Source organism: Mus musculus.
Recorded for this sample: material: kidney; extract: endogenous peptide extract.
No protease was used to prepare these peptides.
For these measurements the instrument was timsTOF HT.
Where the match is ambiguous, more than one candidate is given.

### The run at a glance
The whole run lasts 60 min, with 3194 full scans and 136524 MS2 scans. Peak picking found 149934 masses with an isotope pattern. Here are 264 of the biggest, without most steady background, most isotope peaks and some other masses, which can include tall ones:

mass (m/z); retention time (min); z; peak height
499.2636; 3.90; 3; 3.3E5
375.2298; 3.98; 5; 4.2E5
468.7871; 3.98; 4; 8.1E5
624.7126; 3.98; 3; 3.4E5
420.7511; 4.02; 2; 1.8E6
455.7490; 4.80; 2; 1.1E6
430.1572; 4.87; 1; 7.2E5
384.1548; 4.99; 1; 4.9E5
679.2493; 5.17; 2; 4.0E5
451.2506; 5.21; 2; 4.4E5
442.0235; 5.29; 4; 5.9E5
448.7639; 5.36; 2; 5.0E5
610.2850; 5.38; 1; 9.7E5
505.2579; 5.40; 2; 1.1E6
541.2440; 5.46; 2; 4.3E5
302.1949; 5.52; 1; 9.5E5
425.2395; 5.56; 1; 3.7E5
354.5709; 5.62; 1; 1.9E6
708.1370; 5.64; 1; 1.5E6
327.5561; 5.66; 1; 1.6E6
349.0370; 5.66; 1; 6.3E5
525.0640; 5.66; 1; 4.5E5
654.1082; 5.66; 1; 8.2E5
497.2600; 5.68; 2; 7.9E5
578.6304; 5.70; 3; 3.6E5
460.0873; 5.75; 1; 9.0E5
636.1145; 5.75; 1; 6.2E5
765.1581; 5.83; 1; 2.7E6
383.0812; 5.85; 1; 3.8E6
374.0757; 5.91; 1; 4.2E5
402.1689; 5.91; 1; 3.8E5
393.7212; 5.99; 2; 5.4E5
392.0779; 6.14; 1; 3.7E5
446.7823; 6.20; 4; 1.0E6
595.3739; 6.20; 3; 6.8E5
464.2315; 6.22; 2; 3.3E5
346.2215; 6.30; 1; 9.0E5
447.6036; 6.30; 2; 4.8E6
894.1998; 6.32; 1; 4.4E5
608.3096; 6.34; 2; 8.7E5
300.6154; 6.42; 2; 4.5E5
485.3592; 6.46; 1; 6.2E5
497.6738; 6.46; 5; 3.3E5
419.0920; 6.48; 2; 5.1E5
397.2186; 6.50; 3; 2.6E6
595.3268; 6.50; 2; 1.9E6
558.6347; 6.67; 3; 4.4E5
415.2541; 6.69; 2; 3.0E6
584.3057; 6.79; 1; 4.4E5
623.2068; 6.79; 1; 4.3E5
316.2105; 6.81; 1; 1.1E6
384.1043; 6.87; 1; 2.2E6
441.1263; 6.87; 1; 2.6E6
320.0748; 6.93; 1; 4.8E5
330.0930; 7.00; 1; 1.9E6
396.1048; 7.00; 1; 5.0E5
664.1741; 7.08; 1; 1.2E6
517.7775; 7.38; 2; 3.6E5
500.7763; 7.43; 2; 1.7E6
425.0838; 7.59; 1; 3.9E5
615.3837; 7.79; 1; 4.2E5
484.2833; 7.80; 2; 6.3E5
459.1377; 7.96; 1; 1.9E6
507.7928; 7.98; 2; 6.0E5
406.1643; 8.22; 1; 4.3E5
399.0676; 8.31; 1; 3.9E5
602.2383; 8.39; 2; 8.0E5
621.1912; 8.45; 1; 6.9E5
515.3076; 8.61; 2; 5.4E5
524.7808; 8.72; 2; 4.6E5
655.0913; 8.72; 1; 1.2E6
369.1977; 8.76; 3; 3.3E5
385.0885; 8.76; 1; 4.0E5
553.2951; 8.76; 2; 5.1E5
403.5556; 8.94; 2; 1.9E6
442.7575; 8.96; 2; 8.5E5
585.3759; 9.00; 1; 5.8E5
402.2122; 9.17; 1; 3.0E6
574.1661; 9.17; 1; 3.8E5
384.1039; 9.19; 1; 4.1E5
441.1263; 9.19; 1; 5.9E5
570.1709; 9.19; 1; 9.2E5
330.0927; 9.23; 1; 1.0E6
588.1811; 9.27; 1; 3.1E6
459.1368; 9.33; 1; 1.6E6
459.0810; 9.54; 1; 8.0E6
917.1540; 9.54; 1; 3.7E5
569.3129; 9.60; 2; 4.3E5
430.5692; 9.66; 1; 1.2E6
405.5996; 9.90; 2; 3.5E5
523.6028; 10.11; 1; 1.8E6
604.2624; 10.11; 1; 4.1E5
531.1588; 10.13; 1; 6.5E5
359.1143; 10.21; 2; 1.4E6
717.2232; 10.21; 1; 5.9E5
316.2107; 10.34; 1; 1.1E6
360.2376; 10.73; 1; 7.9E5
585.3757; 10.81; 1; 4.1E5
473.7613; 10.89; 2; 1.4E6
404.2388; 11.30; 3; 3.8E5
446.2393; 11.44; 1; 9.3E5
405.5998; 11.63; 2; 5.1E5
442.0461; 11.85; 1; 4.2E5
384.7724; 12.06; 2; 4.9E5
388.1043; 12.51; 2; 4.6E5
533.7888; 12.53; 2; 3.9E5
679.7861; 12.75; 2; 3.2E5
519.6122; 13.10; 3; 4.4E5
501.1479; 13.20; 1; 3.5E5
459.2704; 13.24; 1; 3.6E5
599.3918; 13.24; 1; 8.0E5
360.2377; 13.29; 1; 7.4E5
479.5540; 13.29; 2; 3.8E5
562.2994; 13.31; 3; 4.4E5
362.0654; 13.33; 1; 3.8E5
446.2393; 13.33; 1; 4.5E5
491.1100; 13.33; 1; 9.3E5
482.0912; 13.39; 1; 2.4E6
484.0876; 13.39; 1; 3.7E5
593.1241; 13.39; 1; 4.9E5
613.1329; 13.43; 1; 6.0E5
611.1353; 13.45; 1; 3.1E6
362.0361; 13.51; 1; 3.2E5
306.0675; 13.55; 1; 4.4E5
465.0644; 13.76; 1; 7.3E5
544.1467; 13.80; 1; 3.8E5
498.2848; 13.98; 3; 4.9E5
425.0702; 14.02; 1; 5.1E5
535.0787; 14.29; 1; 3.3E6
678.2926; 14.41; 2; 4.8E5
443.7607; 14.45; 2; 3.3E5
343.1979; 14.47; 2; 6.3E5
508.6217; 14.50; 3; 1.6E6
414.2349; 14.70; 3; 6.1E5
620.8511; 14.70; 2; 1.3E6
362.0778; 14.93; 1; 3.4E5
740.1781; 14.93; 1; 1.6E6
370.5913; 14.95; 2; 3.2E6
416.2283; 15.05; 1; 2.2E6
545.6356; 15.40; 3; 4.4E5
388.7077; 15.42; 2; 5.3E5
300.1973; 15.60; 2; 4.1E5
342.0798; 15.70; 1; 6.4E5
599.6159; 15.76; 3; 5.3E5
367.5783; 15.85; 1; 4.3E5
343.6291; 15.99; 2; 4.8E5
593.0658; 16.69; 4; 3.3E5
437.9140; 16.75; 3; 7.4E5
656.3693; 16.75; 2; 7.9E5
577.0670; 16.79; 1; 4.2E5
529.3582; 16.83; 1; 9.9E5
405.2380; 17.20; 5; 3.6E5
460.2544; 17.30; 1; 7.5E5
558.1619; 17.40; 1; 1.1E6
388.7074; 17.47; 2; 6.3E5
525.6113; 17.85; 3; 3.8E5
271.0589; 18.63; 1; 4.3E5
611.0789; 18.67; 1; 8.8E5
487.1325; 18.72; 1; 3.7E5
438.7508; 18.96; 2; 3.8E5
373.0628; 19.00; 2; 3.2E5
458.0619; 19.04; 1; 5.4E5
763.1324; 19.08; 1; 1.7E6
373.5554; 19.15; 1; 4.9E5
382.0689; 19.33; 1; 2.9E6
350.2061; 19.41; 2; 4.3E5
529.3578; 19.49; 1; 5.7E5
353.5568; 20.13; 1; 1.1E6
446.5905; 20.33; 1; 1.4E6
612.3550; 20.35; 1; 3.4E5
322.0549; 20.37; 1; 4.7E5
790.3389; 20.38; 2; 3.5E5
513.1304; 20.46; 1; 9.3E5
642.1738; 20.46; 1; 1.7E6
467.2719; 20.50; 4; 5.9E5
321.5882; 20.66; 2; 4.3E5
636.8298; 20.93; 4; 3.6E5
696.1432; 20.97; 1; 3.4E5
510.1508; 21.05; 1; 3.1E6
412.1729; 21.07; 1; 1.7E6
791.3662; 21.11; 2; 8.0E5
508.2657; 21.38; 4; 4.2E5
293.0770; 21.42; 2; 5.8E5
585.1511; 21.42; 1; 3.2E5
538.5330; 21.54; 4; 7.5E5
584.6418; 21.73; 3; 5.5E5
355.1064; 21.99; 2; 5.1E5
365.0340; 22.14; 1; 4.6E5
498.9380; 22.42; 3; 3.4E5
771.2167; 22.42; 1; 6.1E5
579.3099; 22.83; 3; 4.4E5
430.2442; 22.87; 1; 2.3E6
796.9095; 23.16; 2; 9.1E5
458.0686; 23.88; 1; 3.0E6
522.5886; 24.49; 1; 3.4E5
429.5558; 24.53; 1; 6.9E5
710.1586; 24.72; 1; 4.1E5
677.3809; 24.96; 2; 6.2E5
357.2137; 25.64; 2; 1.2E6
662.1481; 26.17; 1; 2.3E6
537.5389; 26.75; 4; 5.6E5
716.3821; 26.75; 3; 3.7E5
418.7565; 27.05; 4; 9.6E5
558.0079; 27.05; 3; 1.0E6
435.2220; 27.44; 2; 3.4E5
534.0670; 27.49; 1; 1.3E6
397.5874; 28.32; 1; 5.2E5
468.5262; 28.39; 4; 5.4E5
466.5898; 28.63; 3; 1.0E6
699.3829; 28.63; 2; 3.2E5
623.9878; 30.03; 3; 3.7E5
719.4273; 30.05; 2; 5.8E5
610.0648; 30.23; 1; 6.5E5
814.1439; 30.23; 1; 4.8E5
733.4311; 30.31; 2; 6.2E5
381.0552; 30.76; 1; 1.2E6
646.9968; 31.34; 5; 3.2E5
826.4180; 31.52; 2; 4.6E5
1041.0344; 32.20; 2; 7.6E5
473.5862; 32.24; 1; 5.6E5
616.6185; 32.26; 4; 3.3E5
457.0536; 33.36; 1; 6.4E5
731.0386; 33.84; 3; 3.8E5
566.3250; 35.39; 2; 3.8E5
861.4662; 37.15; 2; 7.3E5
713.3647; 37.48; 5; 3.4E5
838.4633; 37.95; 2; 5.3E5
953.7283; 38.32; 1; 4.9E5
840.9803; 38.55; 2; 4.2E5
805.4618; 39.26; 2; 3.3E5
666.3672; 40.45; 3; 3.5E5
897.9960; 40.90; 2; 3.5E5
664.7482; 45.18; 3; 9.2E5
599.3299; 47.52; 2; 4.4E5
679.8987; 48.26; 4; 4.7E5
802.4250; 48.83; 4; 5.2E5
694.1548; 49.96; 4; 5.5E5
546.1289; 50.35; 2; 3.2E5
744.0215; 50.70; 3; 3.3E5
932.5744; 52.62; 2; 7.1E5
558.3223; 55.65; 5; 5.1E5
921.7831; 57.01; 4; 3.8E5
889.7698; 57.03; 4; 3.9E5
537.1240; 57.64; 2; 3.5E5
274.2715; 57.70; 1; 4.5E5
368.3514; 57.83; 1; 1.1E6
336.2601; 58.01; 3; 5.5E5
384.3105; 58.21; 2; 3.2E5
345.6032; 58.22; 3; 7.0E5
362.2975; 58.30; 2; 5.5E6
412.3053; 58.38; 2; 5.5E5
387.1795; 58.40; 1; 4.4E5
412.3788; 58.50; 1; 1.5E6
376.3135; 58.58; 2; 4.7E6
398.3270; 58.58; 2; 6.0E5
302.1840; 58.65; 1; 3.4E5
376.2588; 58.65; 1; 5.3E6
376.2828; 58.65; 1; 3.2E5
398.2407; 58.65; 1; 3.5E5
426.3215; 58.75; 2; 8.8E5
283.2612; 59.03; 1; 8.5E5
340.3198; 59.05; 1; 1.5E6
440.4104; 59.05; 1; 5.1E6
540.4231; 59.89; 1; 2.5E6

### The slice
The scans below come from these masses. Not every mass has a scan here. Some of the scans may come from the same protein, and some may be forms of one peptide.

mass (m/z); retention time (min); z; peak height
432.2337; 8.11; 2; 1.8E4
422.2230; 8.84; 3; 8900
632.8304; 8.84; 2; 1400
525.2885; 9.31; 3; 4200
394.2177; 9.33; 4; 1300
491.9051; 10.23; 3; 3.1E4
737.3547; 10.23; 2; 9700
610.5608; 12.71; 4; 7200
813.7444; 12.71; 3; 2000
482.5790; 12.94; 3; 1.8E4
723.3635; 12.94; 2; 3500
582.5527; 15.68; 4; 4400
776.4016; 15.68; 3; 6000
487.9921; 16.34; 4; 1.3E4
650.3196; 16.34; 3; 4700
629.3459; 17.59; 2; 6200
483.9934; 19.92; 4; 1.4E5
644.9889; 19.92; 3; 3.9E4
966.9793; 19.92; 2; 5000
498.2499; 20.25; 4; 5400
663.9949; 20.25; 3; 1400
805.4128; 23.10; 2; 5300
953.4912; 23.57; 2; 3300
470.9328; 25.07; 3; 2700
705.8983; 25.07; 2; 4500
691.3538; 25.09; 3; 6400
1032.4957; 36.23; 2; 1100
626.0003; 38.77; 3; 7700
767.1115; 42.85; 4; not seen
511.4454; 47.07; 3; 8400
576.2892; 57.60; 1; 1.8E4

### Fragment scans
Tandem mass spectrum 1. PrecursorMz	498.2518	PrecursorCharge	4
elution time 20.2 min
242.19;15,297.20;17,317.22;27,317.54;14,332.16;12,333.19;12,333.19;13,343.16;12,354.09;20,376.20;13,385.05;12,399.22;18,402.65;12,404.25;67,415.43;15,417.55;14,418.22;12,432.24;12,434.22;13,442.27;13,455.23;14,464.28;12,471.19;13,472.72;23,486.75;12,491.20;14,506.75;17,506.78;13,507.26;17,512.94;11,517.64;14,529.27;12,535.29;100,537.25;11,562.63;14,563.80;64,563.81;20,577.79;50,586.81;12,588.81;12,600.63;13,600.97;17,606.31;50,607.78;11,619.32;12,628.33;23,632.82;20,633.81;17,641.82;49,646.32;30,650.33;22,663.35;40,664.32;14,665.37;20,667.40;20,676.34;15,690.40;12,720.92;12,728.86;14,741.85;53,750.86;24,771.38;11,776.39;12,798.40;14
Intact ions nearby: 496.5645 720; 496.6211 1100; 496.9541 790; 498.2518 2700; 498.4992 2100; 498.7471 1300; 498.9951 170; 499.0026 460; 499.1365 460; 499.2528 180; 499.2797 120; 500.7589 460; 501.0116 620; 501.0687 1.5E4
Interpreted peaks:
| m/z | ion |
|---|---|
| 317.22 | y3 |
| 404.25 | y4 |
| 535.29 | y5 |
| 663.35 | y6 |
| 665.37 | y12^2 |
| 606.31 | y16^3 |
| 607.78 | b10^2 |
| 664.32 | b11^2 |
| 646.32 | y6-NH3 |
| 563.81 | y10-H2O^2 |
| 332.16 | MSL internal |
Putative peptide: [Acetyl]-MDEDKGKRDPIQMSLKG
Confidence: very likely
Protein: Amino acid transporter heavy chain SLC3A1 (Slc3a1, Q91WV7)

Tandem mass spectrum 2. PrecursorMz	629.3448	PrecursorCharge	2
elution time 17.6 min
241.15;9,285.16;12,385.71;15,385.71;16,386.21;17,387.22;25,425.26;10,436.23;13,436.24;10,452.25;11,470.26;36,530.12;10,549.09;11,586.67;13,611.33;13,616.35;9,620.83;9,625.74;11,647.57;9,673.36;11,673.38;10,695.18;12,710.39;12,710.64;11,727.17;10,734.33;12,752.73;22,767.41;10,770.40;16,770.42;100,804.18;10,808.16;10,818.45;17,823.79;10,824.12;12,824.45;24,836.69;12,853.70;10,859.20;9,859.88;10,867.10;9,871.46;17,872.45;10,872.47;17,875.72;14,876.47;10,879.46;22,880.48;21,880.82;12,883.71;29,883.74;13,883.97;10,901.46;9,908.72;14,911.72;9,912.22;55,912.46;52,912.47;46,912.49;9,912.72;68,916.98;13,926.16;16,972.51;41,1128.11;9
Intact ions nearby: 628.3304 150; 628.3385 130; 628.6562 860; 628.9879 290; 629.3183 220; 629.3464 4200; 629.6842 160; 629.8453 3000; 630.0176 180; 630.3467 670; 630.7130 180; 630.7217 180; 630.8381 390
Interpreted peaks:
| m/z | ion |
|---|---|
| 616.35 | y6 |
| 673.36 | y7 |
| 770.42 | y8 |
| 385.71 | y8^2 |
| 871.46 | y9 |
| 436.23 | y9^2 |
| 972.51 | y10 |
| 387.22 | b4 |
| 470.26 | b5-H2O |
| 620.83 | prec-NH3^2 |
| 872.47 | y9 iso1 |
Putative peptide: SVVTTPGSPSLGR
Confidence: very likely
Protein: Tensin-1 (Tns1, E9Q0S6)

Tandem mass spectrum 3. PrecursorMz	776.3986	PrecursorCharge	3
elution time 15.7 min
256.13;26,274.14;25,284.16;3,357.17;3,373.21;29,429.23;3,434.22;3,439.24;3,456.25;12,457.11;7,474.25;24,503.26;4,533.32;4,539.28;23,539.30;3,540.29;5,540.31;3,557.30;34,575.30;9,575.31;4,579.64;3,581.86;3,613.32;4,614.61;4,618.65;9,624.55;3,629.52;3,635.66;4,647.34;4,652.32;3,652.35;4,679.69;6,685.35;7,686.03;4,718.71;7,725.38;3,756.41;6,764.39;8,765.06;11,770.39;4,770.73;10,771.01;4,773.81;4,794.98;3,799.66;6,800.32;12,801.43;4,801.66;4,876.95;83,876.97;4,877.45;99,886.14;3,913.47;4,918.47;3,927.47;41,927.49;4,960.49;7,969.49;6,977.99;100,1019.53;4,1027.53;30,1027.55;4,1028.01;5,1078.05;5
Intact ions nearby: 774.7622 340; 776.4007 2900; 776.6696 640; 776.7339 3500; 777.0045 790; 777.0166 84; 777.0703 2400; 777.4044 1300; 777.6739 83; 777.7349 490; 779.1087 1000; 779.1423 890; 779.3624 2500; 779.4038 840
Interpreted peaks:
| m/z | ion |
|---|---|
| 756.41 | y15^2 |
| 876.95 | y18^2 |
| 927.47 | y19^2 |
| 977.99 | y20^2 |
| 1027.53 | y21^2 |
| 685.35 | y21^3 |
| 274.14 | b3 |
| 373.21 | b4 |
| 474.25 | b5 |
| 575.31 | b6 |
| 913.47 | b10 |
| 357.17 | y4-NH3 |
| 918.47 | y19-H2O^2 |
| 969.49 | y20-NH3^2 |
| 256.13 | b3-H2O |
| 456.25 | b5-H2O |
| 557.30 | b6-H2O |
| 770.39 | prec-H2O^3 |
| 770.73 | prec-NH3^3 |
| 539.28 | PGSPSL internal |
| 877.45 | y18^2 iso1 |
Putative peptide: SSVVTTPGSPSLGRHPGAHQGNLA
Confidence: very likely
Protein: Tensin-1 (Tns1, E9Q0S6)

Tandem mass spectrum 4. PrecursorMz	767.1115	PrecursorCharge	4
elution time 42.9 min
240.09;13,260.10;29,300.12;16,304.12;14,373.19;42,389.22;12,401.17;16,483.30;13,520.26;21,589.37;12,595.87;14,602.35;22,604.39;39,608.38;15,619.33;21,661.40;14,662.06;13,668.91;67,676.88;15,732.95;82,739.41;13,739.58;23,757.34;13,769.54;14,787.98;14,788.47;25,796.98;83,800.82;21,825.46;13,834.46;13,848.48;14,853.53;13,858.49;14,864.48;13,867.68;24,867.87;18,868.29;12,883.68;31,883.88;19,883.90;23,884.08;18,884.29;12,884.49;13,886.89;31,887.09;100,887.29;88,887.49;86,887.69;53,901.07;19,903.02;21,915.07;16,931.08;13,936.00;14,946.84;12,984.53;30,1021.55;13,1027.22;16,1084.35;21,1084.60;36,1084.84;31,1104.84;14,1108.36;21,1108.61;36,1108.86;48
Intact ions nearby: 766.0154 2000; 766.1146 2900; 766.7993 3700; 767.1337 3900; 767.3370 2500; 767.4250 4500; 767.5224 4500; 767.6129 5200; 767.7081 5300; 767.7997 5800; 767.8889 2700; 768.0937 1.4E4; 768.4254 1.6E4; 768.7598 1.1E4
Interpreted peaks: nothing assigned
Putative peptide: no peptide assigned

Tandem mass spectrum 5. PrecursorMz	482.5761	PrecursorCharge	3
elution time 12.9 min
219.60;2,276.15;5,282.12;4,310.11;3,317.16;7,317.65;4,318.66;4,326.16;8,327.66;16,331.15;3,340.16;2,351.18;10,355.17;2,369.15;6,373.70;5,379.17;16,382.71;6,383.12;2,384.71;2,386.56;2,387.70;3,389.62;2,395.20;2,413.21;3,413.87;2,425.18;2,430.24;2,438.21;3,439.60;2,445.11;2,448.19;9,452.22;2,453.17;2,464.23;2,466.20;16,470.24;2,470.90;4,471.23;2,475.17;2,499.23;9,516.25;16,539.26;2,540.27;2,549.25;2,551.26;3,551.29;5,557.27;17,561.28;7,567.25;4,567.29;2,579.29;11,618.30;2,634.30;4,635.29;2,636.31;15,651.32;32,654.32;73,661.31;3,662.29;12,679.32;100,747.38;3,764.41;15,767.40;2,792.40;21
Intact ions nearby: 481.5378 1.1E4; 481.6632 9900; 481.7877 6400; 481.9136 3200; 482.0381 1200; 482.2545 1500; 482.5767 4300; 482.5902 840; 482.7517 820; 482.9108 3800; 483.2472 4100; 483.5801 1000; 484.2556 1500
Interpreted peaks:
| m/z | ion |
|---|---|
| 276.15 | y3 |
| 413.21 | y4 |
| 470.24 | y5 |
| 557.27 | y6 |
| 654.32 | y7 |
| 327.66 | y7^2 |
| 767.40 | y8 |
| 516.25 | b5 |
| 679.32 | b6 |
| 340.16 | b6^2 |
| 792.40 | b7 |
| 395.20 | y4-H2O |
| 452.22 | y5-H2O |
| 539.26 | y6-H2O |
| 636.31 | y7-H2O |
| 318.66 | y7-H2O^2 |
| 355.17 | b3-NH3 |
| 499.23 | b5-NH3 |
| 661.31 | b6-H2O |
| 662.29 | b6-NH3 |
| 331.15 | b6-H2O^2 |
| 387.70 | b7-H2O^2 |
| 651.32 | a6 |
| 764.41 | a7 |
| 282.12 | SGH internal |
| 369.15 | SGHS internal |
| 379.17 | PSGH internal |
| 464.23 | RSGY internal |
| 466.20 | PSGHS internal |
| 579.29 | PSGHSL internal |
Putative peptide: QSRSGYIPSGHSLG
Confidence: near certain
Protein: Tensin-1 (Tns1, E9Q0S6)

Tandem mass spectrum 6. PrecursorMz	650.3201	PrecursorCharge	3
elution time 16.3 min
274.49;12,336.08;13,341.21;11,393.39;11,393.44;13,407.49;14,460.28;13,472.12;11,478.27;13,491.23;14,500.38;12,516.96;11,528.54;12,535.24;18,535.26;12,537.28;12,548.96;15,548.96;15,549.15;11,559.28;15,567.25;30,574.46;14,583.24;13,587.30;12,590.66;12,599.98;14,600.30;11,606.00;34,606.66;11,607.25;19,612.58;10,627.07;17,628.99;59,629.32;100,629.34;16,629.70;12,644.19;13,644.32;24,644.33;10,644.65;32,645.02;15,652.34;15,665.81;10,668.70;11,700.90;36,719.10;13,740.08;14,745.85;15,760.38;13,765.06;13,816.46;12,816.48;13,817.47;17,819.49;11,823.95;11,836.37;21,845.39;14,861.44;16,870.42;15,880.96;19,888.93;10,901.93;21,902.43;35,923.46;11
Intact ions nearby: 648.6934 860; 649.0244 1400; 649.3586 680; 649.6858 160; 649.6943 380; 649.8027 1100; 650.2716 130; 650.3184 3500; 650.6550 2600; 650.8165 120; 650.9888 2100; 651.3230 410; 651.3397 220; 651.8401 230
Interpreted peaks:
| m/z | ion |
|---|---|
| 478.27 | y4 |
| 816.46 | y7 |
| 700.90 | y12^2 |
| 548.96 | y14^3 |
| 587.30 | y15^3 |
| 549.15 | b4 |
| 567.25 | b9^2 |
| 845.39 | b14^2 |
| 901.93 | b15^2 |
| 607.25 | b10-NH3^2 |
| 836.37 | b14-H2O^2 |
| 628.99 | prec-CH4SO^3 |
| 644.32 | prec-H2O^3 |
| 644.65 | prec-NH3^3 |
| 629.32 | prec-CH4SO^3 iso1 |
| 902.43 | b15^2 iso1 |
Putative peptide: [Acetyl]-M[Oxidation]DEDKGKRDPIQMSLK
Confidence: very likely
Protein: Amino acid transporter heavy chain SLC3A1 (Slc3a1, Q91WV7)

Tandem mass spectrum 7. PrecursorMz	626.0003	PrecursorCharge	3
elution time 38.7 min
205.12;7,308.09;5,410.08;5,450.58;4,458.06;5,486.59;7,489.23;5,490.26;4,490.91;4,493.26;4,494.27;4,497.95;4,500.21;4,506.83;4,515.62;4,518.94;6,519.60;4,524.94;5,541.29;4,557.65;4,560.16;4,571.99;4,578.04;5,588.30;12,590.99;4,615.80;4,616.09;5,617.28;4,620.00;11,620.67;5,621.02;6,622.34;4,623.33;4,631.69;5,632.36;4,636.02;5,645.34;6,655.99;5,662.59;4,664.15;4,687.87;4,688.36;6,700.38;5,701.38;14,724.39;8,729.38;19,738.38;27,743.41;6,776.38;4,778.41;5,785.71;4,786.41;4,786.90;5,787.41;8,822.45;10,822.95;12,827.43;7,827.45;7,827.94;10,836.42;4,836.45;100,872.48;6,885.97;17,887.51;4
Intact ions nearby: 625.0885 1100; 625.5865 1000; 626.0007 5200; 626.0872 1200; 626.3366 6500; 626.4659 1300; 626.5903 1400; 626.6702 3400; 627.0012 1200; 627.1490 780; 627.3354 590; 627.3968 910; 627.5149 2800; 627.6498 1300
Interpreted peaks:
| m/z | ion |
|---|---|
| 205.12 | y2 |
| 489.23 | b5 |
| 588.30 | b6 |
| 701.38 | b7 |
| 622.34 | b11^2 |
| 687.87 | b12^2 |
| 738.38 | b13^2 |
| 786.90 | b14^2 |
| 836.45 | b15^2 |
| 885.97 | b16^2 |
| 729.38 | b13-H2O^2 |
| 827.43 | b15-H2O^2 |
| 827.94 | b15-NH3^2 |
| 620.00 | prec-H2O^3 |
| 787.41 | b14^2 iso1 |
Putative peptide: SGTDKVIKLWDMTPVVS
Confidence: near certain
Protein: WD repeat and FYVE domain-containing protein 2 (Wdfy2, Q8BUB4)

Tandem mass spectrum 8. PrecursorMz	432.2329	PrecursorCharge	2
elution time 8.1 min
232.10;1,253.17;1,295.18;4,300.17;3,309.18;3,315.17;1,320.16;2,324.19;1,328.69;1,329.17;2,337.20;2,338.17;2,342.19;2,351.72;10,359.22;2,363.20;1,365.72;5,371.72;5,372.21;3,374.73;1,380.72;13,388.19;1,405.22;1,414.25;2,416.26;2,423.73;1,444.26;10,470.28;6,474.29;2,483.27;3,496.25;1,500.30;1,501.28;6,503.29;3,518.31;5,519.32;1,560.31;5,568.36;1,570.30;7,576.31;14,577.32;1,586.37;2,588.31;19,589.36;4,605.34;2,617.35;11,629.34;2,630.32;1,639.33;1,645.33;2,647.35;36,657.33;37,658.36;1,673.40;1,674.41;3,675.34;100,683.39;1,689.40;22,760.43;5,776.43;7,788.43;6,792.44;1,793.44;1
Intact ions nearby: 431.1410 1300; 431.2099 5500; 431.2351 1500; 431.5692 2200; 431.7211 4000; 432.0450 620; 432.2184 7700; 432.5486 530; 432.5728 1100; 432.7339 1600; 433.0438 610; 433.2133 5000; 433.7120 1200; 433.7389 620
Interpreted peaks:
| m/z | ion |
|---|---|
| 576.31 | y6 |
| 689.40 | y7 |
| 776.43 | y8 |
| 444.26 | b4 |
| 588.31 | b6 |
| 675.34 | b7 |
| 338.17 | b7^2 |
| 788.43 | b8 |
| 570.30 | b6-H2O |
| 657.33 | b7-H2O |
| 329.17 | b7-H2O^2 |
| 416.26 | a4 |
| 560.31 | a6 |
| 647.35 | a7 |
| 760.43 | a8 |
| 388.19 | RSGS internal |
| 414.25 | IRSG internal |
Putative peptide: SSIRSGSLG
Confidence: near certain
Protein: Tensin-1 (Tns1, E9Q0S6)

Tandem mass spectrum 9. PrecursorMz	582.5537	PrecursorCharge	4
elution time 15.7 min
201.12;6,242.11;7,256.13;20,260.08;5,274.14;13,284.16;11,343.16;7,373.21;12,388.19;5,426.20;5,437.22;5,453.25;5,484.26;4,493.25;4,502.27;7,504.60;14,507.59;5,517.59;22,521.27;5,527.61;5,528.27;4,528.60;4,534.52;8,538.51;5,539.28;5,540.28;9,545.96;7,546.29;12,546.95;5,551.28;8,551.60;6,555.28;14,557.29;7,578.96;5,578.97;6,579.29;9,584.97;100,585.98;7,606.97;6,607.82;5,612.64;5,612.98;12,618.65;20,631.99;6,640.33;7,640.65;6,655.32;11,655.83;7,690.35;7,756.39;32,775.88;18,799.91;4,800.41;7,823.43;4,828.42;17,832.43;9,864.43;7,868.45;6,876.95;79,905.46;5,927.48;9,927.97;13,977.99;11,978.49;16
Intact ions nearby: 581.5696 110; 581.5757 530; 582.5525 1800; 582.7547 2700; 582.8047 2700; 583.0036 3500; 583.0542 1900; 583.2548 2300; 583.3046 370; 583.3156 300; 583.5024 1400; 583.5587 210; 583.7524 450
The same neutral mass as scan 3, in a different charge state and at about the same time. Shared peaks include scan 3's b3, b4, y15^2, y18^2, y19^2 and y20^2.
Interpreted peaks:
| m/z | ion |
|---|---|
| 502.27 | y5 |
| 864.43 | y9 |
| 579.29 | y11^2 |
| 756.39 | y15^2 |
| 504.60 | y15^3 |
| 799.91 | y16^2 |
| 828.42 | y17^2 |
| 876.95 | y18^2 |
| 584.97 | y18^3 |
| 927.48 | y19^2 |
| 618.65 | y19^3 |
| 977.99 | y20^2 |
| 274.14 | b3 |
| 373.21 | b4 |
| 655.83 | y13-NH3^2 |
| 868.45 | y18-NH3^2 |
| 256.13 | b3-H2O |
| 557.29 | b6-H2O |
| 800.41 | b17-H2O^2 |
| 201.12 | VT internal |
| 343.16 | TPGS internal |
| 426.20 | PGSPS internal |
| 539.28 | PGSPSL internal |
| 978.49 | y20^2 iso1 |
Putative peptide: SSVVTTPGSPSLGRHPGAHQGNLA
Confidence: very likely
Protein: Tensin-1 (Tns1, E9Q0S6)

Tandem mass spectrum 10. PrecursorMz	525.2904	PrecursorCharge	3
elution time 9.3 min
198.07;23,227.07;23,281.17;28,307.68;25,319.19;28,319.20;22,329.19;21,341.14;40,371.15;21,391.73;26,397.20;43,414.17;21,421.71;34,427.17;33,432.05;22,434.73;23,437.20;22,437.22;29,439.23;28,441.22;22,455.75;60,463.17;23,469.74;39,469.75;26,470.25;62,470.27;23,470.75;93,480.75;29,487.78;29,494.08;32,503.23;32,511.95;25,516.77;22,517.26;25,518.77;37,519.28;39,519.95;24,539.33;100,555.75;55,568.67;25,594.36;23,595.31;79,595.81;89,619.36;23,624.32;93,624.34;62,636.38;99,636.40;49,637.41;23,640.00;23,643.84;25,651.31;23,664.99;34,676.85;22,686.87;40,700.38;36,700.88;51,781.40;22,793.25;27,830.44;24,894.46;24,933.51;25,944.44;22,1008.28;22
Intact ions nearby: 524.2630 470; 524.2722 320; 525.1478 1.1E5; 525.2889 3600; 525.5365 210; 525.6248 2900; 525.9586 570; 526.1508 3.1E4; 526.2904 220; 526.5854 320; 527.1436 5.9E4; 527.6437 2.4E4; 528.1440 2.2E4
Interpreted peaks:
| m/z | ion |
|---|---|
| 539.33 | y5 |
| 636.38 | y6 |
| 933.51 | y9 |
| 469.74 | b8^2 |
| 595.31 | b11^2 |
| 643.84 | b12^2 |
| 700.38 | b13^2 |
| 619.36 | y6-NH3 |
| 624.32 | b5-NH3 |
| 329.19 | a3 |
| 519.28 | prec-H2O^3 |
| 595.81 | b11^2 iso1 |
| 700.88 | b13^2 iso1 |
Putative peptide: ARERQPAEPPGPLR
Confidence: very likely
Protein: Tensin-1 (Tns1, E9Q0S6)

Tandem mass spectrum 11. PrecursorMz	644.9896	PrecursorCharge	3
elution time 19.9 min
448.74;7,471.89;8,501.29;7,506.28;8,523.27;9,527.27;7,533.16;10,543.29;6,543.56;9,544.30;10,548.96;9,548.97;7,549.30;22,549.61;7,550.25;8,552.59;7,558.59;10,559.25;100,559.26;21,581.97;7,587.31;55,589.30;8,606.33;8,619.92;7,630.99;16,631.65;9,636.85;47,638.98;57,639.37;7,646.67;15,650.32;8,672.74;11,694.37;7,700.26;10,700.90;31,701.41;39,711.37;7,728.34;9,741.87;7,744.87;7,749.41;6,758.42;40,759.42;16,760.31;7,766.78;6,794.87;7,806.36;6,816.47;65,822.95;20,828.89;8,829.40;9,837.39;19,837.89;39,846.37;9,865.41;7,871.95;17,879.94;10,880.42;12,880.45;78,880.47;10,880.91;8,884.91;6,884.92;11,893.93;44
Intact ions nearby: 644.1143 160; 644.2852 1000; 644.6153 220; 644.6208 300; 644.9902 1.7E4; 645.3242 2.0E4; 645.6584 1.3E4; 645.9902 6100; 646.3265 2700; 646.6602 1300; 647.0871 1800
Relative to scan 6, the neutral mass is about 15.99 Da lighter. Recurring here: that scan's y7, y12^2, y14^3 and y15^3. Shifted by that mass, divided by the ion's charge: that scan's b4 to 533.16, b9^2 to 559.25, b14^2 to 837.39, b15^2 to 893.93.
Interpreted peaks:
| m/z | ion |
|---|---|
| 606.33 | y5 |
| 816.47 | y7 |
| 544.30 | y9^2 |
| 636.85 | y11^2 |
| 700.90 | y12^2 |
| 758.42 | y13^2 |
| 822.95 | y14^2 |
| 548.96 | y14^3 |
| 880.45 | y15^2 |
| 587.31 | y15^3 |
| 533.16 | b4 |
| 846.37 | b7 |
| 559.25 | b9^2 |
| 728.34 | b12^2 |
| 837.39 | b14^2 |
| 893.93 | b15^2 |
| 589.30 | y5-NH3 |
| 701.41 | y6-H2O |
| 749.41 | y13-H2O^2 |
| 871.95 | y15-NH3^2 |
| 700.26 | b6-H2O |
| 550.25 | b9-H2O^2 |
| 884.92 | b15-H2O^2 |
| 638.98 | prec-H2O^3 |
Putative peptide: [Acetyl]-MDEDKGKRDPIQMSLK
Confidence: near certain
Protein: Amino acid transporter heavy chain SLC3A1 (Slc3a1, Q91WV7)

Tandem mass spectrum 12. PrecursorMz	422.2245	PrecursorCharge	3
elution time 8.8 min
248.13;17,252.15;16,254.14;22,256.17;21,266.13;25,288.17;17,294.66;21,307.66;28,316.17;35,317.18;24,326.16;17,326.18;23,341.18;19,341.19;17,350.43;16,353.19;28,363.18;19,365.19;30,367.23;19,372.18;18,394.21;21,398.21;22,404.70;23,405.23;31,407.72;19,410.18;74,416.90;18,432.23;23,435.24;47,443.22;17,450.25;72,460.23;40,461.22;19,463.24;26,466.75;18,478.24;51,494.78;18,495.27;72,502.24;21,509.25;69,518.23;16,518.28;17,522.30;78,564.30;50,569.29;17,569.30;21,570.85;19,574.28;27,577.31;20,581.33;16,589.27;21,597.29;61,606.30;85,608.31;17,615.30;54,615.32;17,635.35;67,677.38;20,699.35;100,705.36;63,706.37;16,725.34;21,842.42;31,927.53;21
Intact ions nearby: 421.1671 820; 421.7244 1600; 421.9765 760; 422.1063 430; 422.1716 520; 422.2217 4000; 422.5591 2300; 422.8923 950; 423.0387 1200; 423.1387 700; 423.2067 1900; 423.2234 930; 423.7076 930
Interpreted peaks:
| m/z | ion |
|---|---|
| 326.18 | y3 |
| 522.30 | y5 |
| 394.21 | y7^2 |
| 564.30 | y11^2 |
| 478.24 | b5 |
| 615.30 | b6 |
| 372.18 | b7^2 |
| 842.42 | b8 |
| 316.17 | b3-H2O |
| 460.23 | b5-H2O |
| 597.29 | b6-H2O |
| 725.34 | b7-H2O |
| 363.18 | b7-H2O^2 |
| 450.25 | a5 |
| 365.19 | HQV internal |
Putative peptide: HPVGSHQVPGLH
Confidence: near certain
Protein: Tensin-1 (Tns1, E9Q0S6)

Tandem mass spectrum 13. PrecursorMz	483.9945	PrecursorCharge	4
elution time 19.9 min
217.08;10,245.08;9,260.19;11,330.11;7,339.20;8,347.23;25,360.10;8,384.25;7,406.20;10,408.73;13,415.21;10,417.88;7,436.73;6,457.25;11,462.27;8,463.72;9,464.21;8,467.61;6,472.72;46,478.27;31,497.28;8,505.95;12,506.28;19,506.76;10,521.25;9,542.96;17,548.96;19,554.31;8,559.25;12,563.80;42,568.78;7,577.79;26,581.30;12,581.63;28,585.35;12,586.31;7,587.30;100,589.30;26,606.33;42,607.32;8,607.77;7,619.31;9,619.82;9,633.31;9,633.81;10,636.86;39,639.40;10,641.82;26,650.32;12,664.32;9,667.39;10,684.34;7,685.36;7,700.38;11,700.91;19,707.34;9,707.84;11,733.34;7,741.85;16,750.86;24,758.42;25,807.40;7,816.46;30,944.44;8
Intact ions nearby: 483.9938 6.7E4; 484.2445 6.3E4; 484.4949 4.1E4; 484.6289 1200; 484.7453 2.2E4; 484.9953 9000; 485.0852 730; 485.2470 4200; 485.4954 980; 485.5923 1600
The same neutral mass as scan 11, at another charge and at about the same time. Shared peaks include that scan's b9^2, y5, y7, y11^2, y12^2, y13^2, y14^3 and y15^3.
Interpreted peaks:
| m/z | ion |
|---|---|
| 260.19 | y2 |
| 347.23 | y3 |
| 478.27 | y4 |
| 606.33 | y5 |
| 816.46 | y7 |
| 408.73 | y7^2 |
| 636.86 | y11^2 |
| 700.91 | y12^2 |
| 467.61 | y12^3 |
| 758.42 | y13^2 |
| 505.95 | y13^3 |
| 548.96 | y14^3 |
| 587.30 | y15^3 |
| 559.25 | b9^2 |
| 607.77 | b10^2 |
| 664.32 | b11^2 |
| 589.30 | y5-NH3 |
| 457.25 | y8-H2O^2 |
| 245.08 | DE internal |
| 339.20 | PIQ internal |
| 360.10 | DED internal |
| 506.28 | y13^3 iso1 |
Putative peptide: [Acetyl]-MDEDKGKRDPIQMSLK
Confidence: near certain
Protein: Amino acid transporter heavy chain SLC3A1 (Slc3a1, Q91WV7)

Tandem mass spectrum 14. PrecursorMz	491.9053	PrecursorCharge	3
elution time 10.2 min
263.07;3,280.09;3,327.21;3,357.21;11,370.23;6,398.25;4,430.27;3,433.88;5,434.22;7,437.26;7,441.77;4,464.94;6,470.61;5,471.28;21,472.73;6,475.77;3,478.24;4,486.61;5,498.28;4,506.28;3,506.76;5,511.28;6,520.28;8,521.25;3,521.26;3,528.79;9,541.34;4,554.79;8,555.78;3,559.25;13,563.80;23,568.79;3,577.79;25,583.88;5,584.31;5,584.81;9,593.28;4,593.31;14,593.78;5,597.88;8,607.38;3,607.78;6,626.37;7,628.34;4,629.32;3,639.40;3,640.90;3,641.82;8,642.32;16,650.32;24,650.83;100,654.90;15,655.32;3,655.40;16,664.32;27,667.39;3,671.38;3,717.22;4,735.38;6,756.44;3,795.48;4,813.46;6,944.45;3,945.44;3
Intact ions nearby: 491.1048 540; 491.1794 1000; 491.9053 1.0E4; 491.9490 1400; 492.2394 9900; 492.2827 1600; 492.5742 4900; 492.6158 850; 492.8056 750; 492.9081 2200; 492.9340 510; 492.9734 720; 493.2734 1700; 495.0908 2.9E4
Compared with scan 11, this peptide measures about 459.25 Da lighter. Recurring here: that scan's b9^2. Shifted by that mass, divided by the ion's charge: that scan's y7 to 357.21 (y3 here), y12^2 to 471.28 (y8^2 here), y13^2 to 528.79 (y9^2 here), y14^2 to 593.31 (y10^2 here), y15^2 to 650.83 (y11^2 here).
Interpreted peaks:
| m/z | ion |
|---|---|
| 357.21 | y3 |
| 628.34 | y5 |
| 813.46 | y7 |
| 471.28 | y8^2 |
| 528.79 | y9^2 |
| 593.31 | y10^2 |
| 650.83 | y11^2 |
| 434.22 | y11^3 |
| 559.25 | b9^2 |
| 607.78 | b10^2 |
| 664.32 | b11^2 |
| 520.28 | y9-NH3^2 |
| 584.31 | y10-H2O^2 |
| 584.81 | y10-NH3^2 |
| 641.82 | y11-H2O^2 |
| 642.32 | y11-NH3^2 |
Putative peptide: [Acetyl]-MDEDKGKRDPIQ
Confidence: near certain
Protein: Amino acid transporter heavy chain SLC3A1 (Slc3a1, Q91WV7)

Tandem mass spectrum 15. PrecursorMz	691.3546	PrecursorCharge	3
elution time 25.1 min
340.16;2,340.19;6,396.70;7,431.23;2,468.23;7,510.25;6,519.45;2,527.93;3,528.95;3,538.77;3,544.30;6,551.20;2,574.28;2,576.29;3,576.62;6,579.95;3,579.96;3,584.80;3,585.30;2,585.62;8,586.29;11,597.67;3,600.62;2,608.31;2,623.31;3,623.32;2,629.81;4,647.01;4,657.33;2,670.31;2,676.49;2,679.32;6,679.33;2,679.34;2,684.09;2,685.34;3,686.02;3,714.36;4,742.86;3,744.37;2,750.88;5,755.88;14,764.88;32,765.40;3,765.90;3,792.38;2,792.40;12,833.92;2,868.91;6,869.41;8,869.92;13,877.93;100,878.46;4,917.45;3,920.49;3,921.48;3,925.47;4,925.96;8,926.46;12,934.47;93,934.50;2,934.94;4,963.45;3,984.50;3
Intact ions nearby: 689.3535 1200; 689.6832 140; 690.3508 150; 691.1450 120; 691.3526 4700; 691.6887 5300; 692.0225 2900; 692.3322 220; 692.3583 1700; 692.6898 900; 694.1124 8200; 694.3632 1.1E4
Relative to scan 5, the neutral mass is about 626.34 Da heavier. Recurring here: that scan's b6, b6^2 and b7.
Interpreted peaks:
| m/z | ion |
|---|---|
| 544.30 | y5 |
| 679.32 | b6 |
| 340.16 | b6^2 |
| 792.40 | b7 |
| 396.70 | b7^2 |
| 714.36 | b14^2 |
| 764.88 | b15^2 |
| 877.93 | b17^2 |
| 934.47 | b18^2 |
| 755.88 | b15-H2O^2 |
| 868.91 | b17-H2O^2 |
| 925.47 | b18-H2O^2 |
| 925.96 | b18-NH3^2 |
| 685.34 | prec-H2O^3 |
| 340.19 | PEL internal |
| 431.23 | GYIP internal |
| 926.46 | b18-NH3^2 iso1 |
Putative peptide: QSRSGYIPSGHSLGTPELVS
Confidence: very likely
Protein: Tensin-1 (Tns1, E9Q0S6)

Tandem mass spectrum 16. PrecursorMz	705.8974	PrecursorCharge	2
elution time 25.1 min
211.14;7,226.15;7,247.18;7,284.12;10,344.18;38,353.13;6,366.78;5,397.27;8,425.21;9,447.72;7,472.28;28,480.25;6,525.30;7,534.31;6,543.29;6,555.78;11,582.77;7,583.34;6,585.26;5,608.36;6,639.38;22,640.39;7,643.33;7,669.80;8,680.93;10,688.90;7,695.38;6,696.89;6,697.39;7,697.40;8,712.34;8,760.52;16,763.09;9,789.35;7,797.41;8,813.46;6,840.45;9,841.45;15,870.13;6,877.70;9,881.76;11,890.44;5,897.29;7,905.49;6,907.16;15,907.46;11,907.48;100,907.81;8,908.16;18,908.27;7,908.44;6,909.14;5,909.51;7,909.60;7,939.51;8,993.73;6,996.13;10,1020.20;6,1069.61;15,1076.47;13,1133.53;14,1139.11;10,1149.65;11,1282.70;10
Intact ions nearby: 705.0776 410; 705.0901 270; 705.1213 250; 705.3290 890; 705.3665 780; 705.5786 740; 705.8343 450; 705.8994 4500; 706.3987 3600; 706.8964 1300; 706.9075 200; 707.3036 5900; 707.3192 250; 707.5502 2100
Interpreted peaks:
| m/z | ion |
|---|---|
| 344.18 | y3 |
| 472.28 | y4 |
| 1282.70 | y12 |
| 226.15 | b2 |
| 525.30 | b5 |
| 840.45 | b8 |
| 939.51 | b9 |
| 534.31 | b10^2 |
| 639.38 | b12^2 |
| 696.89 | prec-H2O^2 |
| 697.39 | prec-NH3^2 |
| 284.12 | PAD internal |
Putative peptide: KPADITDVVKPID
Confidence: near certain
Protein: Kallikrein 1-related peptidase b5 (Klk1b5, P15945) (or a close relative)

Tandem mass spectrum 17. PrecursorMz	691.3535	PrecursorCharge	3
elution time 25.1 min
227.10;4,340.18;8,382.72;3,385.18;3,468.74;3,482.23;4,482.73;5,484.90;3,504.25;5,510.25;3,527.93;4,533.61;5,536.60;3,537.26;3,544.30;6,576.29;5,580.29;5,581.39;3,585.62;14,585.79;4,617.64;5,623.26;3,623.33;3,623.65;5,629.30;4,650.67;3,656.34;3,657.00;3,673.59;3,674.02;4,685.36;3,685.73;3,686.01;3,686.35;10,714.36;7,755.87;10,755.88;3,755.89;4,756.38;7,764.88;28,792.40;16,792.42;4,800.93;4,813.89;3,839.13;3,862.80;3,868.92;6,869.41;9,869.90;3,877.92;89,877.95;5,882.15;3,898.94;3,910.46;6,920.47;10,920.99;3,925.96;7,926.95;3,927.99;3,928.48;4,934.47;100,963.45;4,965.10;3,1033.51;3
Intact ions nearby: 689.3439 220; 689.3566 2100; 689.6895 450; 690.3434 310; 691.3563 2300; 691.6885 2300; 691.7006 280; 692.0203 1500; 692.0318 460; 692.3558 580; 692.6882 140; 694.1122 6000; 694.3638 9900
The same precursor as scan 15 and at about the same time. The peaks in common include scan 15's b7, b14^2, b15^2, b17^2, b18^2 and y5.
Interpreted peaks:
| m/z | ion |
|---|---|
| 544.30 | y5 |
| 792.40 | b7 |
| 1033.51 | b10 |
| 585.79 | b11^2 |
| 629.30 | b12^2 |
| 714.36 | b14^2 |
| 764.88 | b15^2 |
| 877.92 | b17^2 |
| 934.47 | b18^2 |
| 920.47 | y18-NH3^2 |
| 755.87 | b15-H2O^2 |
| 868.92 | b17-H2O^2 |
| 869.41 | b17-NH3^2 |
| 925.96 | b18-NH3^2 |
Putative peptide: QSRSGYIPSGHSLGTPELVS
Confidence: very likely
Protein: Tensin-1 (Tns1, E9Q0S6)

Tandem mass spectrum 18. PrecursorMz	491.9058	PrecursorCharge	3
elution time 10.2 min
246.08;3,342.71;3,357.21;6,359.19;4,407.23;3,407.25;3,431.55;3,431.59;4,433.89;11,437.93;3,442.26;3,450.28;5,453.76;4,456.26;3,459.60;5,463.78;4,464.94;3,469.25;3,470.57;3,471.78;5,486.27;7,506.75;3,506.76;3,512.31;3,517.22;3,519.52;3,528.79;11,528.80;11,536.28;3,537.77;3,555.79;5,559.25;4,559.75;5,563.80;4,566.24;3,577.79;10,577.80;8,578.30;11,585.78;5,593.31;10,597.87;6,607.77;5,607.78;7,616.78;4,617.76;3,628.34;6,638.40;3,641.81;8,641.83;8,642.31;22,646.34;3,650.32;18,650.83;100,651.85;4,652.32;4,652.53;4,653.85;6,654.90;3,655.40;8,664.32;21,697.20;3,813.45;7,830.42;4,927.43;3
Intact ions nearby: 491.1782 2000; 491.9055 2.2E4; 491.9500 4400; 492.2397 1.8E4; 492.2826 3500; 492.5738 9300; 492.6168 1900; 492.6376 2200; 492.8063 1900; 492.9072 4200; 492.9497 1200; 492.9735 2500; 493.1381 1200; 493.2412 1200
Same precursor as scan 14 and at about the same time. The peaks in common include scan 14's b10^2, b11^2, y3, y5, y7, y9^2, y10^2 and y11^2.
Interpreted peaks:
| m/z | ion |
|---|---|
| 357.21 | y3 |
| 628.34 | y5 |
| 813.45 | y7 |
| 407.23 | y7^2 |
| 528.79 | y9^2 |
| 593.31 | y10^2 |
| 650.83 | y11^2 |
| 559.25 | b9^2 |
| 607.78 | b10^2 |
| 664.32 | b11^2 |
| 641.83 | y11-H2O^2 |
| 642.31 | y11-NH3^2 |
| 559.75 | b9^2 iso1 |
Putative peptide: [Acetyl]-MDEDKGKRDPIQ
Confidence: near certain
Protein: Amino acid transporter heavy chain SLC3A1 (Slc3a1, Q91WV7)

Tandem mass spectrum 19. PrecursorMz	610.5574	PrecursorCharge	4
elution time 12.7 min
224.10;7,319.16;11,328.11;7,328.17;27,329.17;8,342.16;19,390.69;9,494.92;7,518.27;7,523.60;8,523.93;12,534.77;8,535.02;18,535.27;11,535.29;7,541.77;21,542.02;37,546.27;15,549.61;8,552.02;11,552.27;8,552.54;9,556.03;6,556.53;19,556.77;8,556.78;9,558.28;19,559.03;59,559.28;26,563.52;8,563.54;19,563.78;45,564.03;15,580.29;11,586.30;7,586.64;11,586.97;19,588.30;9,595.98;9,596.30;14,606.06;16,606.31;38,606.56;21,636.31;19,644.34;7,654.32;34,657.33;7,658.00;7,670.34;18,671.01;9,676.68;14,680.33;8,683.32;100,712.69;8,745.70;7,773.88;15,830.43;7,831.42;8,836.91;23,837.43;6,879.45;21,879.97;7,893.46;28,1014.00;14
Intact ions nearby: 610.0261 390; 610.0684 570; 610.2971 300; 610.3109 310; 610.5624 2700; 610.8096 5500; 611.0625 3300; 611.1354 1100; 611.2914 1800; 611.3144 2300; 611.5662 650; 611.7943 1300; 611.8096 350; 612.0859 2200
Interpreted peaks:
| m/z | ion |
|---|---|
| 654.32 | y7 |
| 773.88 | y15^2 |
| 830.43 | y16^2 |
| 586.30 | y17^3 |
| 546.27 | b5 |
| 683.32 | b6 |
| 342.16 | b6^2 |
| 390.69 | b7^2 |
| 893.46 | b8 |
| 836.91 | b15^2 |
| 558.28 | b15^3 |
| 595.98 | b16^3 |
| 657.33 | b18^3 |
| 1014.00 | b19^2 |
| 636.31 | y7-H2O |
| 596.30 | b11-H2O^2 |
| 518.27 | a5 |
| 606.06 | prec-H2O^4 |
| 606.31 | prec-NH3^4 |
| 586.64 | y17^3 iso1 |
| 586.97 | y17^3 iso2 |
| 606.56 | prec-NH3^4 iso1 |
Putative peptide: SSRQSHPLTQSRSGYIPSGHSLG
Confidence: very likely
Protein: Tensin-1 (Tns1, E9Q0S6)

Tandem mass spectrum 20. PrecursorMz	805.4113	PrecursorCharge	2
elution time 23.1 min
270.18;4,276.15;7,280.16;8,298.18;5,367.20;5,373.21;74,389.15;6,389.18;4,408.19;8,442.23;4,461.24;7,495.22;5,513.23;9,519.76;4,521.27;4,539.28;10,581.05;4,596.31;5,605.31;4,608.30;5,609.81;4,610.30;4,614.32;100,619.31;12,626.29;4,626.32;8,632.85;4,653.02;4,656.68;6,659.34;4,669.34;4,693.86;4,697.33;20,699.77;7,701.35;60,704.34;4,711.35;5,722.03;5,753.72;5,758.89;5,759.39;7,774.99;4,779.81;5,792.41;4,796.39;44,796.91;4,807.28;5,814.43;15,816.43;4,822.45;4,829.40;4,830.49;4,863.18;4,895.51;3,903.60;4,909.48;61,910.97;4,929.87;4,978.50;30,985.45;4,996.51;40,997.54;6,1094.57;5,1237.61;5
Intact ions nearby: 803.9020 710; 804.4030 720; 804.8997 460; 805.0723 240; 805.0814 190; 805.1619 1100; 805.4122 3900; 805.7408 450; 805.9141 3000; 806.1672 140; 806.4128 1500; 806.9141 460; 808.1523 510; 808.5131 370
Interpreted peaks:
| m/z | ion |
|---|---|
| 276.15 | y3 |
| 373.21 | y4 |
| 614.32 | y7 |
| 701.35 | y8 |
| 814.43 | y9 |
| 626.29 | b6 |
| 697.33 | b7 |
| 796.39 | b8 |
| 909.48 | b9 |
| 996.51 | b10 |
| 1237.61 | b13 |
| 619.31 | b13^2 |
| 711.35 | b15^2 |
| 442.23 | y5-H2O |
| 596.31 | y7-H2O |
| 978.50 | b10-H2O |
| 610.30 | b13-H2O^2 |
| 659.34 | b14-NH3^2 |
| 758.89 | b16-H2O^2 |
| 759.39 | b16-NH3^2 |
| 796.91 | prec-NH3^2 |
| 280.16 | ISP-H2O internal |
| 298.18 | ISP internal |
| 539.28 | PGSPSL internal |
Putative peptide: SSLHSNAVISPGSPSLG
Confidence: near certain
Protein: Tensin-1 (Tns1, E9Q0S6)

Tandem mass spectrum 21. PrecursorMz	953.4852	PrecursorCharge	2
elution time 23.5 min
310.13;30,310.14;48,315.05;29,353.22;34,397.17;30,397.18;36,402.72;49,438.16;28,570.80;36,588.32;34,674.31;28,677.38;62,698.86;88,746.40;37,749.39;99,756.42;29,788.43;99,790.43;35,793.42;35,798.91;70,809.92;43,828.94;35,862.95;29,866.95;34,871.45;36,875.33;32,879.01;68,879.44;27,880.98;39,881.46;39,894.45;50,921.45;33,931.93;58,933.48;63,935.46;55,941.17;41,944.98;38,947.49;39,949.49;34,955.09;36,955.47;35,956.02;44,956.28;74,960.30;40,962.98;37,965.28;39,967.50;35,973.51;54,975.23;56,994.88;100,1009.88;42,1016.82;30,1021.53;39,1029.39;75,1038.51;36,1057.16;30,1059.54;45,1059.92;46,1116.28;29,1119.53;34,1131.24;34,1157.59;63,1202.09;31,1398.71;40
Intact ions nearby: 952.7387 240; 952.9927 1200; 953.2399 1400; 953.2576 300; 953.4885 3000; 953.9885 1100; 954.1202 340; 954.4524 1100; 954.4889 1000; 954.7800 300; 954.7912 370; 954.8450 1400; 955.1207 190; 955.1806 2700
Interpreted peaks:
| m/z | ion |
|---|---|
| 310.14 | y2 |
| 397.18 | y3 |
| 749.39 | y7 |
| 933.48 | y9 |
| 809.92 | y16^2 |
| 588.32 | b6 |
| 788.43 | b8 |
| 973.51 | b10 |
| 1157.59 | b12 |
| 698.86 | b15^2 |
| 798.91 | b17^2 |
| 746.40 | b16-H2O^2 |
| 871.45 | b18-H2O^2 |
| 944.98 | prec-NH3^2 |
| 353.22 | PAAL internal |
Putative peptide: SSIRSGSLGQPSPAALSYQ
Confidence: very likely
Protein: Tensin-1 (Tns1, E9Q0S6)

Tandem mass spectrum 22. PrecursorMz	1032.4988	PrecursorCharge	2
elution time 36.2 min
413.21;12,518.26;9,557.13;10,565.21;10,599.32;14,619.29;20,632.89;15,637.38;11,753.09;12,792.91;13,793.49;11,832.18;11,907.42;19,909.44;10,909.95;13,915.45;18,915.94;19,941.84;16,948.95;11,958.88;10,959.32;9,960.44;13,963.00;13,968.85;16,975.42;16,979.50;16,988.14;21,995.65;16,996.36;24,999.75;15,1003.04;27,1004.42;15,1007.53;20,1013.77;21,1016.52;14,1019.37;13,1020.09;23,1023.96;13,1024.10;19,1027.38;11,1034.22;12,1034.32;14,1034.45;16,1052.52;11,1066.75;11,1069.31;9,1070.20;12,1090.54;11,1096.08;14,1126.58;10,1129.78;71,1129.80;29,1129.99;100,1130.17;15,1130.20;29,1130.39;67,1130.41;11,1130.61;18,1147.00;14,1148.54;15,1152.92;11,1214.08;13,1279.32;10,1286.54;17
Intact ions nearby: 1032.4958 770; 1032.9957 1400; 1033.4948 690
Interpreted peaks:
| m/z | ion |
|---|---|
| 619.29 | y5 |
| 915.45 | y17^2 |
| 518.26 | b5 |
| 909.44 | b17^2 |
| 599.32 | b6-H2O |
| 948.95 | b18-H2O^2 |
Putative peptide: SFPSVVSSDQGPRTPFQPM
Confidence: toss-up
Protein: Tensin-1 (Tns1, E9Q0S6), if the peptide is right

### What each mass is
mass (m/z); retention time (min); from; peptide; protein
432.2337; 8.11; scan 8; SSIRSGSLG; Tns1
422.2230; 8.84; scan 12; HPVGSHQVPGLH; Tns1
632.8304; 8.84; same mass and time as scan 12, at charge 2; HPVGSHQVPGLH; Tns1
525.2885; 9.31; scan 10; ARERQPAEPPGPLR; Tns1
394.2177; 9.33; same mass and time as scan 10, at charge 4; ARERQPAEPPGPLR; Tns1
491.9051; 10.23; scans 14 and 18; [Acetyl]-MDEDKGKRDPIQ; Slc3a1
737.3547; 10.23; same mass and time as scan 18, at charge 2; [Acetyl]-MDEDKGKRDPIQ; Slc3a1
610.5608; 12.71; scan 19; SSRQSHPLTQSRSGYIPSGHSLG; Tns1
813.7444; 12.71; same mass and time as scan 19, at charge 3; SSRQSHPLTQSRSGYIPSGHSLG; Tns1
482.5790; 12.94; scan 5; QSRSGYIPSGHSLG; Tns1
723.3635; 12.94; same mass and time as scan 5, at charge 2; QSRSGYIPSGHSLG; Tns1
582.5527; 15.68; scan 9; SSVVTTPGSPSLGRHPGAHQGNLA; Tns1
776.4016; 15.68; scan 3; SSVVTTPGSPSLGRHPGAHQGNLA; Tns1
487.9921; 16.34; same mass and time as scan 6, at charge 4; [Acetyl]-M[Oxidation]DEDKGKRDPIQMSLK; Slc3a1
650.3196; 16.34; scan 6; [Acetyl]-M[Oxidation]DEDKGKRDPIQMSLK; Slc3a1
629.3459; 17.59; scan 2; SVVTTPGSPSLGR; Tns1
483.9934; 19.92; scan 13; [Acetyl]-MDEDKGKRDPIQMSLK; Slc3a1
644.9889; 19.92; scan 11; [Acetyl]-MDEDKGKRDPIQMSLK; Slc3a1
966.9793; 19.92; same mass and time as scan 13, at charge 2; [Acetyl]-MDEDKGKRDPIQMSLK; Slc3a1
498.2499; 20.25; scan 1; [Acetyl]-MDEDKGKRDPIQMSLKG; Slc3a1
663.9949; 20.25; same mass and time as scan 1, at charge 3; [Acetyl]-MDEDKGKRDPIQMSLKG; Slc3a1
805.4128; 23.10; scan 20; SSLHSNAVISPGSPSLG; Tns1
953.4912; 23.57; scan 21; SSIRSGSLGQPSPAALSYQ; Tns1
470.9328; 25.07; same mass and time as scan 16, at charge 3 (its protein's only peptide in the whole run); KPADITDVVKPID; Klk1b5 (or a close relative) (rests on one peptide)
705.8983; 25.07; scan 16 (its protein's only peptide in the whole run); KPADITDVVKPID; Klk1b5 (or a close relative) (rests on one peptide)
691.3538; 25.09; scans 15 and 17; QSRSGYIPSGHSLGTPELVS; Tns1
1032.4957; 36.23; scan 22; SFPSVVSSDQGPRTPFQPM (uncertain); Tns1, if the peptide is right
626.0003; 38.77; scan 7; SGTDKVIKLWDMTPVVS; Wdfy2
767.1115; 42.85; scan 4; unassigned; -
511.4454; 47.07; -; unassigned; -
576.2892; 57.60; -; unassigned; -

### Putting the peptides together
- Scans 1, 6, 11, 13, 14 and 18: 3 peptides of Amino acid transporter heavy chain SLC3A1 (Slc3a1, Q91WV7). These scans cover residues 1-17 of its 685 residues.
- Scans 2, 3, 5, 8, 9, 10, 12, 15, 17, 19, 20 and 21: 10 peptides of Tensin-1 (Tns1, E9Q0S6). These scans cover residues 918-946, 1036-1049, 1268-1286 and 1403-1455 of its 1888 residues. Scan 22 may belong here too.